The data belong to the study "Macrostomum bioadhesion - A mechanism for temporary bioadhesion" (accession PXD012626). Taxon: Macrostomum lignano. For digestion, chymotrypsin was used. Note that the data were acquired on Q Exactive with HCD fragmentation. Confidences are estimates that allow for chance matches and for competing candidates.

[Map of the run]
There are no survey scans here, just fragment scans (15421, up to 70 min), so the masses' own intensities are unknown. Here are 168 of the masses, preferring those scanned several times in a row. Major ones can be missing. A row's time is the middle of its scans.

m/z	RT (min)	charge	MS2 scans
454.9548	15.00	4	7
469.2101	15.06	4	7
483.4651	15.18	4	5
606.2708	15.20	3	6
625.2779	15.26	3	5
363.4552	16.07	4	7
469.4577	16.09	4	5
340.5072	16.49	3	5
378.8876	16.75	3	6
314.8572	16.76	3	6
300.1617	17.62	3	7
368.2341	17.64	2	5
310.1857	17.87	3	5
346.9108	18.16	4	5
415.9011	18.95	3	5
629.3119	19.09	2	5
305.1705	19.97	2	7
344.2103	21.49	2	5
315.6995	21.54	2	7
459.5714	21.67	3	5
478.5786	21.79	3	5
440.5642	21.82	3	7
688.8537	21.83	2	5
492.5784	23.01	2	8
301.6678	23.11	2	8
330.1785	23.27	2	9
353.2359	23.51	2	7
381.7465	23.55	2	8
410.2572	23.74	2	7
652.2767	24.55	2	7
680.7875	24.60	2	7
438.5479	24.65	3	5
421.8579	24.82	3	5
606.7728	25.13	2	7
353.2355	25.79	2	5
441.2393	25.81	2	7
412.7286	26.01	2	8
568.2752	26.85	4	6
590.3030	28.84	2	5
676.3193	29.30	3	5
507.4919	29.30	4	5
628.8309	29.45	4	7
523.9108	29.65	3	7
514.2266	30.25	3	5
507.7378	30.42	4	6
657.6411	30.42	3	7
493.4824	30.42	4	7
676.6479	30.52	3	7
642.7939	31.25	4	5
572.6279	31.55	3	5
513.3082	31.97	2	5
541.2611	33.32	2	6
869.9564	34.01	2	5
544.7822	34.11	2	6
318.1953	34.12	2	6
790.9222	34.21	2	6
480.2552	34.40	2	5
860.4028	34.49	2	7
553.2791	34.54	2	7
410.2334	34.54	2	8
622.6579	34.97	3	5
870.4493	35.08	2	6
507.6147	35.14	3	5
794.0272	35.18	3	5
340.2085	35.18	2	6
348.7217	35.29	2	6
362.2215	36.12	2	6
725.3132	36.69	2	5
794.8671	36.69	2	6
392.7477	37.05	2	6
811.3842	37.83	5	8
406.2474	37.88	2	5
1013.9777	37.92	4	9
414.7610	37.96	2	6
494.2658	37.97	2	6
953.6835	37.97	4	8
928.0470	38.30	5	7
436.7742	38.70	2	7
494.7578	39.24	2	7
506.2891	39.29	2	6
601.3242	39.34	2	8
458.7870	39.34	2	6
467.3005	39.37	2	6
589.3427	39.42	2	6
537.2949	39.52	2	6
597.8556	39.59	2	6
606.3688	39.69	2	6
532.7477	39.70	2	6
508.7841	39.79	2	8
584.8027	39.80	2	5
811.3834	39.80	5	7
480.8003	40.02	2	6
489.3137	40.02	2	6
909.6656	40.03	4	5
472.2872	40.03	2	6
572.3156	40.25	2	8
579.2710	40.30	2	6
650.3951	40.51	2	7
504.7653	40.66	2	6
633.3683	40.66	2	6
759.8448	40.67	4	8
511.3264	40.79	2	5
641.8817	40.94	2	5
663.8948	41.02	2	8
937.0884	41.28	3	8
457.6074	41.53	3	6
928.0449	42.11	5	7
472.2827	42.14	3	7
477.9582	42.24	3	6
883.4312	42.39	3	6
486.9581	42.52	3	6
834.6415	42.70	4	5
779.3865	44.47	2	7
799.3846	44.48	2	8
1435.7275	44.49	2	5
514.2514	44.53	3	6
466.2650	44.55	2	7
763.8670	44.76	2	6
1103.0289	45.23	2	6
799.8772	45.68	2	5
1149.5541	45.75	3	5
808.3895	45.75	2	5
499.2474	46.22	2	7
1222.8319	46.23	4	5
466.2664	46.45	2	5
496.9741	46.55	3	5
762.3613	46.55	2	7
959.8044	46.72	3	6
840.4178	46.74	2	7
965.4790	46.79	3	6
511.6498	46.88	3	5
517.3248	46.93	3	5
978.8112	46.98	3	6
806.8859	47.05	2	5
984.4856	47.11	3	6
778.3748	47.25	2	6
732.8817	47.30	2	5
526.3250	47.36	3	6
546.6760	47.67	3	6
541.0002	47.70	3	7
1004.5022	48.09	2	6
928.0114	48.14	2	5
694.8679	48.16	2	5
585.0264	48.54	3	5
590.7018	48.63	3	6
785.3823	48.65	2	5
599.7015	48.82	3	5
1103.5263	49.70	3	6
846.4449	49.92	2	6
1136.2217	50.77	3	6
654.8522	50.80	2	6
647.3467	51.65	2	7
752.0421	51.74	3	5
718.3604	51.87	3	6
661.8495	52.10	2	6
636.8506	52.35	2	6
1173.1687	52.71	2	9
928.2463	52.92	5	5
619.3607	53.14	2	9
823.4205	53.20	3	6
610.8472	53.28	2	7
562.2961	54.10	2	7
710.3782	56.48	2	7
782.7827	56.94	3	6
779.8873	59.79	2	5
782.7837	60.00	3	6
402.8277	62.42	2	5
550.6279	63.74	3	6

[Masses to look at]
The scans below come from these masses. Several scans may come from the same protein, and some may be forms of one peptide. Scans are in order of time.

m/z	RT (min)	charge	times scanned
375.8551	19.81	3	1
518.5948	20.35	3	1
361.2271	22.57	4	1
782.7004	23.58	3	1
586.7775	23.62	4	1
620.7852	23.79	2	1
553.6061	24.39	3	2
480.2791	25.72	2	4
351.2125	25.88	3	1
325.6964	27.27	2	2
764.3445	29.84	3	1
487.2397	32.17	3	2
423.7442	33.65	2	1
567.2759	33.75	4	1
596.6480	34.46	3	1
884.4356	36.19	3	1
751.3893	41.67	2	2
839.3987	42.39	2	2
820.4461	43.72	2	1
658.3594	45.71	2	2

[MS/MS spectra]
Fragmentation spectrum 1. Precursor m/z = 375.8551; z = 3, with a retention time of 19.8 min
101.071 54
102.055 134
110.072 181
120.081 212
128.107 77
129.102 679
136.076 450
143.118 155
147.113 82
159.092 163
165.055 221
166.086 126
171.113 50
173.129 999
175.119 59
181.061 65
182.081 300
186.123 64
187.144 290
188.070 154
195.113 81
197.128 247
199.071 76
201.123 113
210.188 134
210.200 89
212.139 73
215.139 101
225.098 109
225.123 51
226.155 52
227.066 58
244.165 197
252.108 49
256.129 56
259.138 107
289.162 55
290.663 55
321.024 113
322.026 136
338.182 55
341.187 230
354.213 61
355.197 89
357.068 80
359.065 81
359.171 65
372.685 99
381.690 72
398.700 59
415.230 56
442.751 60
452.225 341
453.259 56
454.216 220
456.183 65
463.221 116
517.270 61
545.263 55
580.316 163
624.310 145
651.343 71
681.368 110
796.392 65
Best candidate: SLEDTKNRY - 99%
Protein: Keratin, type I cytoskeletal 9 (KRT9, P35527, Homo sapiens) (or a close relative), a common contaminant
Fragment ions:
immonium E	102.055
immonium Y	136.076
a2	173.129
y1	182.081
b2	201.123
y4²⁺	290.663
y2	338.182
y5²⁺	341.187
y6²⁺	398.700
y3	452.225
y7-H2O²⁺	454.216
y7²⁺	463.221
y4	580.316
y5	681.368
y6	796.392

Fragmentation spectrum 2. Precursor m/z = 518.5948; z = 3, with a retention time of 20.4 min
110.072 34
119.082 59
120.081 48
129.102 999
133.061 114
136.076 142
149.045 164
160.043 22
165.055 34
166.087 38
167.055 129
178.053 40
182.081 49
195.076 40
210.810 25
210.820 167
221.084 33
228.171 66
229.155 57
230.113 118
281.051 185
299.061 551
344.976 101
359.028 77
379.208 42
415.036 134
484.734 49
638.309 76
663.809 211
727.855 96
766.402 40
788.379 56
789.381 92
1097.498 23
Best candidate: VKTQESDKC[Carbamidomethyl]VRGF - 99%
Protein: Tr-type G domain-containing protein (A0A1I8GCB3)
Fragment ions:
immonium F	120.081
y1	166.087
b2	228.171
y3	379.208
y8²⁺	484.734
y5	638.309
y11²⁺	663.809
y12²⁺	727.855
y6	766.402
b7	788.379
y9	1097.498

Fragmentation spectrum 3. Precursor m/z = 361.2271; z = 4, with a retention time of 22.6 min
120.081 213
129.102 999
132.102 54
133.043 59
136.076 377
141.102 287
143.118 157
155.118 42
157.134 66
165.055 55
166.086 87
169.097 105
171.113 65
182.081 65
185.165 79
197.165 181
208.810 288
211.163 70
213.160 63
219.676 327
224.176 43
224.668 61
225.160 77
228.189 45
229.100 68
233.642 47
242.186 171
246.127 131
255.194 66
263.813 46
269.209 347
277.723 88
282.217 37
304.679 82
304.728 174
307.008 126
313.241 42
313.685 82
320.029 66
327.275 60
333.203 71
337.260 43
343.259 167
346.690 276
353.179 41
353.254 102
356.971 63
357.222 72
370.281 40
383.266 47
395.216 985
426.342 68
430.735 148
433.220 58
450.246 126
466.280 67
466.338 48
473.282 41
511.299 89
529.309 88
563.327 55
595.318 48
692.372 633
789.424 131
Best candidate: KIKIVAPPERKY - 99%
Protein: Actin (BOX15_Mlig032221g1, A0A267GD08)
Fragment ions:
immonium Y	136.076
y1	182.081
b2-H2O	224.176
b2-NH3	225.160
y3²⁺	233.642
b2	242.186
y6³⁺	263.813
y5²⁺	346.690
b3-NH3	353.254
precursor-NH3⁴⁺	356.971
precursor-NH3⁴⁺ iso1	357.222
b3	370.281
y6²⁺	395.216
y7²⁺	430.735
y3	466.280
b4-NH3	466.338
int(PERK)	511.299
y4	595.318
y5	692.372
y6	789.424

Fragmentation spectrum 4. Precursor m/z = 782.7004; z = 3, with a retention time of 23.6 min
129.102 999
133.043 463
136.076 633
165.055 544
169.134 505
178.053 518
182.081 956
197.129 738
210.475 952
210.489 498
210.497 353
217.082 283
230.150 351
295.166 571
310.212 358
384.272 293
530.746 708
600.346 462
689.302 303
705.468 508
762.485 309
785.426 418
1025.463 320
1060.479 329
Best candidate: RKVSEGQC[Carbamidomethyl]DTTDSC[Carbamidomethyl]TKPVIY via the M+2 peak - 90%
Protein: GON domain-containing protein (A0A1I8G1P9)
Fragment ions:
immonium C(cam)	133.043
immonium Y	136.076
int(PV-CO)	169.134
y1	182.081
int(PV)	197.129
int(SE)	217.082
int(TK)	230.150
y2	295.166
int(PVI)	310.212
b3	384.272
b9²⁺	530.746
b5	600.346
b12²⁺	689.302
b7	785.426
b18²⁺	1025.463
b9	1060.479

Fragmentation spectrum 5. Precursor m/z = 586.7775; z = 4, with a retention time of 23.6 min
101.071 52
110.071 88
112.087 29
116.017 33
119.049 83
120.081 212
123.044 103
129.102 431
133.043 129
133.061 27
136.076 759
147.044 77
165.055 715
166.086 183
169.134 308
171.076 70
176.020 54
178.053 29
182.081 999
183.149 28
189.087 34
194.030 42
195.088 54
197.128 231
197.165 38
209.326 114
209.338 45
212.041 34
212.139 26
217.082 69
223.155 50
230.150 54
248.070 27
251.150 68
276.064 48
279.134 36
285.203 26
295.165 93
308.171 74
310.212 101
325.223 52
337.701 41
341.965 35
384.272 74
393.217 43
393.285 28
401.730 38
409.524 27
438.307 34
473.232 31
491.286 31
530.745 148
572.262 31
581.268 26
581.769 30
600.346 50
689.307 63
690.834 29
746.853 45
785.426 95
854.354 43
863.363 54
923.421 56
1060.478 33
Best candidate: RKVSEGQC[Carbamidomethyl]DTTDSC[Carbamidomethyl]TKPVIY - 99%
Protein: GON domain-containing protein (A0A1I8G1P9)
Fragment ions:
immonium Q	101.071
immonium R-NH3	112.087
immonium C(cam)	133.043
immonium Y	136.076
y1	182.081
b2	285.203
y2	295.165
int(PVI)	310.212
int(KPV)	325.223
b3	384.272
b7²⁺	393.217
int(KPVI)	438.307
b8²⁺	473.232
y4	491.286
b9²⁺	530.745
b10-H2O²⁺	572.262
b10²⁺	581.268
b10²⁺ iso1	581.769
b5	600.346
b12²⁺	689.307
b7	785.426
b15-H2O²⁺	854.354
b15²⁺	863.363
b9	1060.478

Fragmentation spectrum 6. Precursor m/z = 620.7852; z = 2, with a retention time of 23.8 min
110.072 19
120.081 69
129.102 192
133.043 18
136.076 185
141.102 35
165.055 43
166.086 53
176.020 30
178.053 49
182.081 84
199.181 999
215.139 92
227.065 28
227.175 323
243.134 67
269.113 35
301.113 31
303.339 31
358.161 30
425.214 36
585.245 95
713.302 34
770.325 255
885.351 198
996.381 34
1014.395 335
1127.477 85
Best candidate: ILEDGQC[Carbamidomethyl]RSY - 99%
Protein: GON domain-containing protein (A0A1I8G1P9)
Fragment ions:
immonium C(cam)	133.043
immonium Y	136.076
y1	182.081
a2	199.181
int(LE-CO)	215.139
b2	227.175
int(LE)	243.134
y2	269.113
int(DGQ)	301.113
int(LED)	358.161
y3	425.214
y4	585.245
y5	713.302
y6	770.325
y7	885.351
y8-H2O	996.381
y8	1014.395
y9	1127.477

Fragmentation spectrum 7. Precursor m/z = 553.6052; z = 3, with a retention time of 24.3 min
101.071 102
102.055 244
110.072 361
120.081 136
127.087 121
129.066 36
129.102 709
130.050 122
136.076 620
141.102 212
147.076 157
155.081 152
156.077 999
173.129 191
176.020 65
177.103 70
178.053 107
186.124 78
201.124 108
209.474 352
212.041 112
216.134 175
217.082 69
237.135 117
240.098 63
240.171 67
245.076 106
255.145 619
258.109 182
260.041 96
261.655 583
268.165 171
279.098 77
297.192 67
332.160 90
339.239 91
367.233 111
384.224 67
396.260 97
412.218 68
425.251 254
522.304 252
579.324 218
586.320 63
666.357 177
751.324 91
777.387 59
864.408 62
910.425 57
Best candidate: ISKQEYDESGPGIVH - 99%
Protein: Actin (BOX15_Mlig032221g1, A0A267GD08)
Fragment ions:
immonium Q	101.071
immonium E	102.055
immonium H	110.072
int(GP-CO)	127.087
immonium Y	136.076
int(GP)	155.081
y1	156.077
a2	173.129
b2	201.124
int(SK)	216.134
int(ES)	217.082
y2-H2O	237.135
int(QE-H2O)	240.098
int(DE)	245.076
y2	255.145
int(QE)	258.109
y5²⁺	261.655
int(PGI)	268.165
int(YD)	279.098
int(PGIV)	367.233
y4	425.251
y5	522.304
y6	579.324
b5	586.320
y7	666.357
y8-H2O	777.387
b7	864.408
y9	910.425

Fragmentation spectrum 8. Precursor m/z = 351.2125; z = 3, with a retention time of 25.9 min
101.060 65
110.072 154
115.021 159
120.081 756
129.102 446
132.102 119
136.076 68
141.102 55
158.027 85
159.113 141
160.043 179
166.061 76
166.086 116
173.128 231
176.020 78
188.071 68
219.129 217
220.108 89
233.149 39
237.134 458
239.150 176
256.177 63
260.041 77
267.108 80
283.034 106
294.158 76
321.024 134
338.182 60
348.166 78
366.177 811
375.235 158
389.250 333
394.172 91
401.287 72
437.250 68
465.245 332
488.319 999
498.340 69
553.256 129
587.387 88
Best candidate: VHEVVVRTL - 99%
Protein: GON domain-containing protein (A0A1I8G1P9)
Fragment ions:
immonium H	110.072
y1	132.102
y2	233.149
b2	237.134
int(VR)	256.177
int(HE)	267.108
a3	338.182
b3-H2O	348.166
b3	366.177
y3	389.250
a4	437.250
b4	465.245
y4	488.319
y5	587.387

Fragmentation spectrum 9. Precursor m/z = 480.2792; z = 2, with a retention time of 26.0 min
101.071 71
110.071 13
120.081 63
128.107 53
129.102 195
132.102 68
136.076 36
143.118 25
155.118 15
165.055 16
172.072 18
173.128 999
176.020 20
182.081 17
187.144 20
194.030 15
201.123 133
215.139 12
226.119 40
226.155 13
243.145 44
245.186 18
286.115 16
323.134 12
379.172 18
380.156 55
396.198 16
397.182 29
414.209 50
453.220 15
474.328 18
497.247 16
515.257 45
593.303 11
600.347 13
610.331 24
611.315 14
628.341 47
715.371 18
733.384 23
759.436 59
Best candidate: TVGNNKTLL - 95%
Protein: Keratin, type I cytoskeletal 9 (KRT9, P35527, Homo sapiens) (or a close relative), a common contaminant
Fragment ions:
y1	132.102
int(GN)	172.072
a2	173.128
int(TL-CO)	187.144
b2	201.123
int(TL)	215.139
int(NK)	243.145
y2	245.186
int(GNN)	286.115
int(GNNK)	414.209
y4	474.328
b7	715.371
y7	759.436

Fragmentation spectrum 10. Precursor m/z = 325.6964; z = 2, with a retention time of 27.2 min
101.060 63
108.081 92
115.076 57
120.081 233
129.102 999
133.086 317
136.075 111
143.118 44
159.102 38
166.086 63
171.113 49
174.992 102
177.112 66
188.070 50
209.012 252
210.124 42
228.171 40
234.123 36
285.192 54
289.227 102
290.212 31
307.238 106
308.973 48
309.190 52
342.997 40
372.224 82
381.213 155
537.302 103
Best candidate: none found

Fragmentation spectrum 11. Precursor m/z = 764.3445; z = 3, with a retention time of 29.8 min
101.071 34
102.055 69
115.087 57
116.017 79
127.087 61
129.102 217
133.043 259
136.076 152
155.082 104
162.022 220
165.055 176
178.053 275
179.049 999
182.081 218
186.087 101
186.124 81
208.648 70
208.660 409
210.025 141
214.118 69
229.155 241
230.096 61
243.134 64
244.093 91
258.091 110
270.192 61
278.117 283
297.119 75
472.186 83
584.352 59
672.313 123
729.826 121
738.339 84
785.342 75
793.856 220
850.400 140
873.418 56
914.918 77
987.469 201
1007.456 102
Best candidate: RLKADC[Carbamidomethyl]ENPC[Carbamidomethyl]VDQIEANVC[Carbamidomethyl] - 99%
Protein: GON domain-containing protein (A0A1I8G1P9)
Fragment ions:
immonium Q	101.071
immonium E	102.055
b2-NH3²⁺	127.087
immonium C(cam)	133.043
y1	179.049
int(AN)	186.087
int(NV-CO)	186.124
int(NV)	214.118
int(PC[Carbamidomethyl]-CO)	230.096
int(IE)	243.134
int(EN)	244.093
int(PC[Carbamidomethyl])	258.091
b2	270.192
y2	278.117
int(PC[Carbamidomethyl]VD)	472.186
b5	584.352
b11²⁺	672.313
b12²⁺	729.826
b13-NH3²⁺	785.342
b13²⁺	793.856
b14²⁺	850.400
b7	873.418
b15²⁺	914.918
b8	987.469
b17²⁺	1007.456

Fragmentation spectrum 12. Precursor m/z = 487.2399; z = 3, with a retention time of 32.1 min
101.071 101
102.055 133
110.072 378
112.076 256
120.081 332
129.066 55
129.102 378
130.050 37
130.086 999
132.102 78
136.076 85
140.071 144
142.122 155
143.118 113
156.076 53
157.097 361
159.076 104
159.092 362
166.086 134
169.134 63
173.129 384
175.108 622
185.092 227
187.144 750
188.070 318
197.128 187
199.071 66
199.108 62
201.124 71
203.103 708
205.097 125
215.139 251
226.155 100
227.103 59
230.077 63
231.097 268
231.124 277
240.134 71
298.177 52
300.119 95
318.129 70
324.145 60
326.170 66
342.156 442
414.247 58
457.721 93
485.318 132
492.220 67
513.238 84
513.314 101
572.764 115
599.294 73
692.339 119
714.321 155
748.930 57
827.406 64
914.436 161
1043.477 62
Best candidate: TTITESLDEKHW - 99%
Protein: GON domain-containing protein (A0A1I8G1P9)
Fragment ions:
immonium E	102.055
immonium H	110.072
immonium W	159.092
a2	175.108
b2-H2O	185.092
b2	203.103
y1	205.097
b3-H2O	298.177
int(TES-H2O)	300.119
int(TES)	318.129
y2-H2O	324.145
y2	342.156
y7²⁺	457.721
y8-H2O²⁺	513.238
y9²⁺	572.764
y4	599.294
y5	714.321
y6	827.406
y7	914.436
y8	1043.477

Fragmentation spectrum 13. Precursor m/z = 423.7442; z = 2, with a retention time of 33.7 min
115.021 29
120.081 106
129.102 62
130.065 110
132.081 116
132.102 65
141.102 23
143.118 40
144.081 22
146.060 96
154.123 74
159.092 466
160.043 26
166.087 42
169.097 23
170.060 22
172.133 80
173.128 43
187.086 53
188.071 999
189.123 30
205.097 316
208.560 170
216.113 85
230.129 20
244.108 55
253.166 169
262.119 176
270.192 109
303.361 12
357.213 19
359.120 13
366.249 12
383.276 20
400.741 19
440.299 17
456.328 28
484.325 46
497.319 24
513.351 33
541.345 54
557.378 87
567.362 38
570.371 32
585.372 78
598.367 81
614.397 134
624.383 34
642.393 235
Best candidate: LRITTGW - 90%
Protein: GON domain-containing protein (A0A1I8G1P9)
Fragment ions:
immonium W	159.092
y1-H2O	187.086
y1	205.097
y2-H2O	244.108
b2-NH3	253.166
y2	262.119
b2	270.192
b3-NH3	366.249
b3	383.276
a4	456.328
b4	484.325
a5	557.378
b5-H2O	567.362
b5	585.372
a6	614.397
b6-H2O	624.383
b6	642.393

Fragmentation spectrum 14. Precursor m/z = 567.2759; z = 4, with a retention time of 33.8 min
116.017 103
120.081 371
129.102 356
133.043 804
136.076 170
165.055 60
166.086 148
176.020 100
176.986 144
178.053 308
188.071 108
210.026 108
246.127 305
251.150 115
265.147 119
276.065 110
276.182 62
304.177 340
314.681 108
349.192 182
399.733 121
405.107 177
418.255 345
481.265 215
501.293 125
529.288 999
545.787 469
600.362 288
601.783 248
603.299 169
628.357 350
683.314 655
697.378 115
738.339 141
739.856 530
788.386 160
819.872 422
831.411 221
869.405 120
Best candidate: RFPQVC[Carbamidomethyl]IC[Carbamidomethyl]DELPERQRY - 99%
Protein: GON domain-containing protein (A0A1I8G1P9)
Fragment ions:
immonium F	120.081
immonium C(cam)	133.043
immonium Y	136.076
b4²⁺	265.147
int(C[Carbamidomethyl]D)	276.065
a2	276.182
b2	304.177
b5²⁺	314.681
int(C[Carbamidomethyl]DE)	405.107
y7²⁺	481.265
a4	501.293
b4	529.288
y8²⁺	545.787
a5	600.362
y9²⁺	603.299
b5	628.357
y10²⁺	683.314
y11²⁺	739.856
b6	788.386
y12²⁺	819.872
y6-NH3	831.411
y13²⁺	869.405

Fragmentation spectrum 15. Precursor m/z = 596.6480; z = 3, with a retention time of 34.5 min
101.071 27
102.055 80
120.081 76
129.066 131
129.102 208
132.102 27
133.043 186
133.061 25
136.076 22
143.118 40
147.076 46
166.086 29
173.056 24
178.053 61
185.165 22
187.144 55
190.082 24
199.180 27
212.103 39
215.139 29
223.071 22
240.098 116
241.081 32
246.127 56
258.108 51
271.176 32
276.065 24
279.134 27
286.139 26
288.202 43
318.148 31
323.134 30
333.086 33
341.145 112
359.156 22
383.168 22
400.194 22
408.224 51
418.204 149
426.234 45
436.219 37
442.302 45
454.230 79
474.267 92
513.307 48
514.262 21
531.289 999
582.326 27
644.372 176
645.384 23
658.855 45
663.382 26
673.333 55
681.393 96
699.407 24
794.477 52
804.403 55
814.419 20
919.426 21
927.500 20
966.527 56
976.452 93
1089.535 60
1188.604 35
Best candidate: EQTIKVIGDC[Carbamidomethyl]IGGERL - 99%
Protein: GON domain-containing protein (A0A1I8G1P9)
Fragment ions:
immonium Q	101.071
a1	102.055
y1	132.102
immonium C(cam)	133.043
int(GD)	173.056
int(TI-CO)	187.144
int(TI)	215.139
b2-H2O	240.098
b2-NH3	241.081
b2	258.108
y2-NH3	271.176
int(DC[Carbamidomethyl])	276.065
int(IGD)	286.139
y2	288.202
int(GDC[Carbamidomethyl])	333.086
b3-H2O	341.145
b3	359.156
int(GGER)	400.194
int(TIKV)	442.302
b4-H2O	454.230
y4	474.267
y5-NH3	514.262
y5	531.289
b5-H2O	582.326
y6	644.372
y12²⁺	658.855
b6-H2O	681.393
b6	699.407
b7-H2O	794.477
y7	804.403
y8	919.426
b9-H2O	966.527
y9	976.452
y10	1089.535
y11	1188.604

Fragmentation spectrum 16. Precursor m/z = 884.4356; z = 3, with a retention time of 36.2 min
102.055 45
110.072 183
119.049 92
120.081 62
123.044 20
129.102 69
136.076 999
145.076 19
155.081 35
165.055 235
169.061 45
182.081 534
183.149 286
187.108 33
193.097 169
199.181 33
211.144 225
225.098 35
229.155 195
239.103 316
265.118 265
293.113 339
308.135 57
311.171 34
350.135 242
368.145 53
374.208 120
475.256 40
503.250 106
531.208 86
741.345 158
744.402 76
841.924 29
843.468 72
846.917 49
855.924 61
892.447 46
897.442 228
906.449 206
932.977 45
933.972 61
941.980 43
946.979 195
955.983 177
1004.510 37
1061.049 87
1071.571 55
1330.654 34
Best candidate: ASGRTTGIVLDSGDGVSHTVPIYEGY - 90%
Protein: a variant or close relative of Actin (BOX15_Mlig032221g1, A0A267GD08)
Fragment ions:
immonium E	102.055
immonium H	110.072
immonium Y	136.076
y1	182.081
int(PI-CO)	183.149
int(VS)	187.108
int(PI)	211.144
int(SH)	225.098
y2	239.103
int(YE-CO)	265.118
int(YE)	293.113
y3-H2O	350.135
y3	368.145
int(PIY)	374.208
int(PIYE)	503.250
y4	531.208
y6	741.345
b8	744.402
b9	843.468
b18-H2O²⁺	846.917
b18²⁺	855.924
b19-H2O²⁺	897.442
b19²⁺	906.449
b20-H2O²⁺	946.979
b20²⁺	955.983
b21²⁺	1004.510
b22²⁺	1061.049
b11	1071.571
b14	1330.654

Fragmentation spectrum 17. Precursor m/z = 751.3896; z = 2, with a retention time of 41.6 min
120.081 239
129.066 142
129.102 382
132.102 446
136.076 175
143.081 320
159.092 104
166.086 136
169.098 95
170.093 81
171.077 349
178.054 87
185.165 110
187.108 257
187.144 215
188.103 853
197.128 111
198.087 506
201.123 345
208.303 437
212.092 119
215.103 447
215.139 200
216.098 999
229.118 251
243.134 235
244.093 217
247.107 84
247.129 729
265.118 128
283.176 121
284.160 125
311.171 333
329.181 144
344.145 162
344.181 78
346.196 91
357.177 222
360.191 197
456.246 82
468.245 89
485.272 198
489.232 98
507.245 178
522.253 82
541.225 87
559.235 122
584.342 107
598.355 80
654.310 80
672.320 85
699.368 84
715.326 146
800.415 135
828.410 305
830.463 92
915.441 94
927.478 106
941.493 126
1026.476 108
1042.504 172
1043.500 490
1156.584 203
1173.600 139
Best candidate: NTIDDLKDQIVDL - 99%
Protein: Keratin, type I cytoskeletal 9 (KRT9, P35527, Homo sapiens) (or a close relative), a common contaminant
Fragment ions:
y1	132.102
int(VD-CO)	187.108
int(TI-CO)	187.144
a2	188.103
int(TI-H2O)	197.128
b2-H2O	198.087
int(VD)	215.103
int(TI)	215.139
b2	216.098
y2-H2O	229.118
int(DQ)	244.093
y2	247.129
b3-H2O	311.171
b3	329.181
int(IDD)	344.145
y3	346.196
int(DQI)	357.177
int(DQIV)	456.246
int(LKDQ)	485.272
b9²⁺	522.253
b5-H2O	541.225
b5	559.235
b6-H2O	654.310
b6	672.320
b7	800.415
y7	830.463
b8	915.441
b9-NH3	1026.476
b9	1043.500
b10	1156.584
y10	1173.600

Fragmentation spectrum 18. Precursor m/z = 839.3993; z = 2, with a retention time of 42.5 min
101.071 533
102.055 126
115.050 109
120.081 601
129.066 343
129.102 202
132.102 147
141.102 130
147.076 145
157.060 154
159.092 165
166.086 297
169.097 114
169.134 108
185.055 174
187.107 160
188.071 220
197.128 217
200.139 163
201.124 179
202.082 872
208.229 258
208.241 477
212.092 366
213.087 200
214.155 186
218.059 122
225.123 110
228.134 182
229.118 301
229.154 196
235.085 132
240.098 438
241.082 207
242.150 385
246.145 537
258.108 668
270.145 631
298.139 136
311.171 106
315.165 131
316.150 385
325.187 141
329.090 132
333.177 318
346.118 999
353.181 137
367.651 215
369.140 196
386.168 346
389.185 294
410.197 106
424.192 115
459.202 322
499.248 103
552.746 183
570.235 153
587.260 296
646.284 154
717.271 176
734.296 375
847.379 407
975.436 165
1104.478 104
Best candidate: C[Carbamidomethyl]GQLQM[Oxidation]IQEQISNL - 99%
Protein: Keratin, type I cytoskeletal 9 (KRT9, P35527, Homo sapiens) (or a close relative), a common contaminant
Fragment ions:
immonium Q	101.071
immonium E	102.055
y1	132.102
b2	218.059
y2-H2O	228.134
y2-NH3	229.118
y2	246.145
y3-H2O	315.165
y3-NH3	316.150
b3-NH3	329.090
y3	333.177
b3	346.118
int(QEQ)	386.168
int(LQM[Oxidation])	389.185
b4	459.202
int(IQEQ)	499.248
b5-NH3	570.235
b5	587.260
b6-NH3	717.271
b6	734.296
b7	847.379
b8	975.436
b9	1104.478

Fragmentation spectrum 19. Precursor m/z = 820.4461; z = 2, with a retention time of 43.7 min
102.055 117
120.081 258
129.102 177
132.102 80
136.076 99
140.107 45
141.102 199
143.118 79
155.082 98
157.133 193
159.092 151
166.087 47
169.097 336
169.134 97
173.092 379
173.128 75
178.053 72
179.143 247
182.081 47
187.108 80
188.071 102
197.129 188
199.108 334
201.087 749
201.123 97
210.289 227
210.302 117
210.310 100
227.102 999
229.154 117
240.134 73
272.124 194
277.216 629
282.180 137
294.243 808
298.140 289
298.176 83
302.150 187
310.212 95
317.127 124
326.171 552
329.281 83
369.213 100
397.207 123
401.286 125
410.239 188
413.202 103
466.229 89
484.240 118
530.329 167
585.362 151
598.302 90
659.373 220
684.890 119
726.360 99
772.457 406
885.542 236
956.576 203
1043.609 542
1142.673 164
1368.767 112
Best candidate: AEAPEVSAILEERIL - 99%
Protein: ATP synthase subunit alpha (A0A1I8I806)
Fragment ions:
immonium E	102.055
y1	132.102
a2	173.092
b2	201.087
b3	272.124
int(EAP)	298.140
int(PEV)	326.171
int(APEV)	397.207
y3	401.286
int(PEVS)	413.202
int(PEVSA)	484.240
y4	530.329
y5	659.373
y12²⁺	684.890
y6	772.457
y7	885.542
y8	956.576
y9	1043.609
y10	1142.673
y12	1368.767

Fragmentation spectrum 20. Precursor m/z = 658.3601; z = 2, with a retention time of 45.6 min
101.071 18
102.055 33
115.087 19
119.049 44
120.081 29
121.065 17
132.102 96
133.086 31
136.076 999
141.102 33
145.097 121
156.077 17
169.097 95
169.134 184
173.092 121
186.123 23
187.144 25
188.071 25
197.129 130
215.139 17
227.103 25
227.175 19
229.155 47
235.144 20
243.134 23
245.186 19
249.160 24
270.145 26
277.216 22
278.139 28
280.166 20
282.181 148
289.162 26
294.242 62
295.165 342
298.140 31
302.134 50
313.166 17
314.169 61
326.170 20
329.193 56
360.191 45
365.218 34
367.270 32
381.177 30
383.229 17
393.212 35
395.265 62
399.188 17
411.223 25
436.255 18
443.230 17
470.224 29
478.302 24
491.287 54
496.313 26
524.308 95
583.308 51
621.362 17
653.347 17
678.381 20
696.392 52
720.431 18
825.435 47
Best candidate: TAEPALLEPVYL - 99%
Protein: Tr-type G domain-containing protein (A0A1I8GCB3)
Fragment ions:
immonium E	102.055
y1	132.102
immonium Y	136.076
int(PA-CO)	141.102
a2	145.097
int(PA)	169.097
int(PV-CO)	169.134
b2	173.092
int(PV)	197.129
int(LE-CO)	215.139
int(EP)	227.103
int(LL)	227.175
int(LE)	243.134
int(PAL)	282.181
y2	295.165
int(AEP)	298.140
b3	302.134
int(EPV)	326.170
int(PVY)	360.191
b4-H2O	381.177
int(PALL)	395.265
b4	399.188
int(EPAL)	411.223
b5	470.224
y4	491.287
int(PALLE)	524.308
b6	583.308
int(PALLEP)	621.362
b7-H2O	678.381
b7	696.392
b8	825.435

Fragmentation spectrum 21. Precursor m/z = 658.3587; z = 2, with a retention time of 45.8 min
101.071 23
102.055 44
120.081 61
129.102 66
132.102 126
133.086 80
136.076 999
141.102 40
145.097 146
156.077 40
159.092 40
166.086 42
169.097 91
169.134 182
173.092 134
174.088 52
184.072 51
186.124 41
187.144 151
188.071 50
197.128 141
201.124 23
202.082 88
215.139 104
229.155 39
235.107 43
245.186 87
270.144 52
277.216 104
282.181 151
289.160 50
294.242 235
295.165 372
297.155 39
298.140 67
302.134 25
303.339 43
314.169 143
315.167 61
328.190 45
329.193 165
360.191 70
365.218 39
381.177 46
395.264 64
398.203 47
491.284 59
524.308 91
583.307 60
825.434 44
Same precursor as scan 20 and at about the same time. The peaks in common include that scan's b2, b3, b6, b8, y1, y2 and y4.
Best candidate: TAEPALLEPVYL - 99%
Protein: Tr-type G domain-containing protein (A0A1I8GCB3)
Fragment ions:
immonium E	102.055
y1	132.102
immonium Y	136.076
a2	145.097
b2	173.092
int(PAL)	282.181
y2	295.165
int(AEP)	298.140
b3	302.134
int(PVY)	360.191
b4-H2O	381.177
int(PALL)	395.264
y4	491.284
int(PALLE)	524.308
b6	583.307
b8	825.434

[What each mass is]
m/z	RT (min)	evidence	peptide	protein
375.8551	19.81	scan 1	SLEDTKNRY	KRT9 of Homo sapiens (or a close relative), a contaminant
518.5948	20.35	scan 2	VKTQESDKC[Carbamidomethyl]VRGF	Tr-type G domain-containing protein (A0A1I8GCB3)
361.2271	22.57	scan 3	KIKIVAPPERKY	Actin (A0A267GD08)
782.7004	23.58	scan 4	RKVSEGQC[Carbamidomethyl]DTTDSC[Carbamidomethyl]TKPVIY via the M+2 peak	GON domain-containing protein (A0A1I8G1P9)
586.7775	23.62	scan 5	RKVSEGQC[Carbamidomethyl]DTTDSC[Carbamidomethyl]TKPVIY	GON domain-containing protein (A0A1I8G1P9)
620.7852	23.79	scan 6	ILEDGQC[Carbamidomethyl]RSY	GON domain-containing protein (A0A1I8G1P9)
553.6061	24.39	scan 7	ISKQEYDESGPGIVH	Actin (A0A267GD08)
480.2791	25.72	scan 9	TVGNNKTLL	KRT9 of Homo sapiens (or a close relative), a contaminant
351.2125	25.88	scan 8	VHEVVVRTL	GON domain-containing protein (A0A1I8G1P9)
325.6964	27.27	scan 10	unassigned	-
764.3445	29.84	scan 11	RLKADC[Carbamidomethyl]ENPC[Carbamidomethyl]VDQIEANVC[Carbamidomethyl]	GON domain-containing protein (A0A1I8G1P9)
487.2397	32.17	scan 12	TTITESLDEKHW	GON domain-containing protein (A0A1I8G1P9)
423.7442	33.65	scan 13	LRITTGW	GON domain-containing protein (A0A1I8G1P9)
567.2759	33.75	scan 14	RFPQVC[Carbamidomethyl]IC[Carbamidomethyl]DELPERQRY	GON domain-containing protein (A0A1I8G1P9)
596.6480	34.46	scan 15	EQTIKVIGDC[Carbamidomethyl]IGGERL	GON domain-containing protein (A0A1I8G1P9)
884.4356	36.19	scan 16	ASGRTTGIVLDSGDGVSHTVPIYEGY	a variant or close relative of Actin (A0A267GD08)
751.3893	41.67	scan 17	NTIDDLKDQIVDL	KRT9 of Homo sapiens (or a close relative), a contaminant
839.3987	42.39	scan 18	C[Carbamidomethyl]GQLQM[Oxidation]IQEQISNL	KRT9 of Homo sapiens (or a close relative), a contaminant
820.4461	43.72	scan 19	AEAPEVSAILEERIL	ATP synthase subunit alpha (A0A1I8I806)
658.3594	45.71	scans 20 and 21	TAEPALLEPVYL	Tr-type G domain-containing protein (A0A1I8GCB3)

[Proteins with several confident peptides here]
- Scans 1, 9, 17 and 18: 4 peptides of Keratin, type I cytoskeletal 9 (KRT9, P35527, Homo sapiens), a common contaminant. These scans cover residues 206-227 and 397-419 of its 623 residues.
- Scans 2, 20 and 21: 2 peptides of Tr-type G domain-containing protein (A0A1I8GCB3). These scans cover residues 269-281 and 726-737 of its 849 residues.
- Scans 3, 7 and 16: 3 peptides of Actin (BOX15_Mlig032221g1, A0A267GD08) or of its close relatives.
- Scans 4, 5, 6, 8, 11, 12, 13, 14 and 15: 8 peptides of GON domain-containing protein (A0A1I8G1P9). These scans cover residues 909-915, 1769-1777, 2323-2342, 2482-2493, 2551-2567, 3010-3019, 3552-3570 and 3654-3669 of its 4800 residues.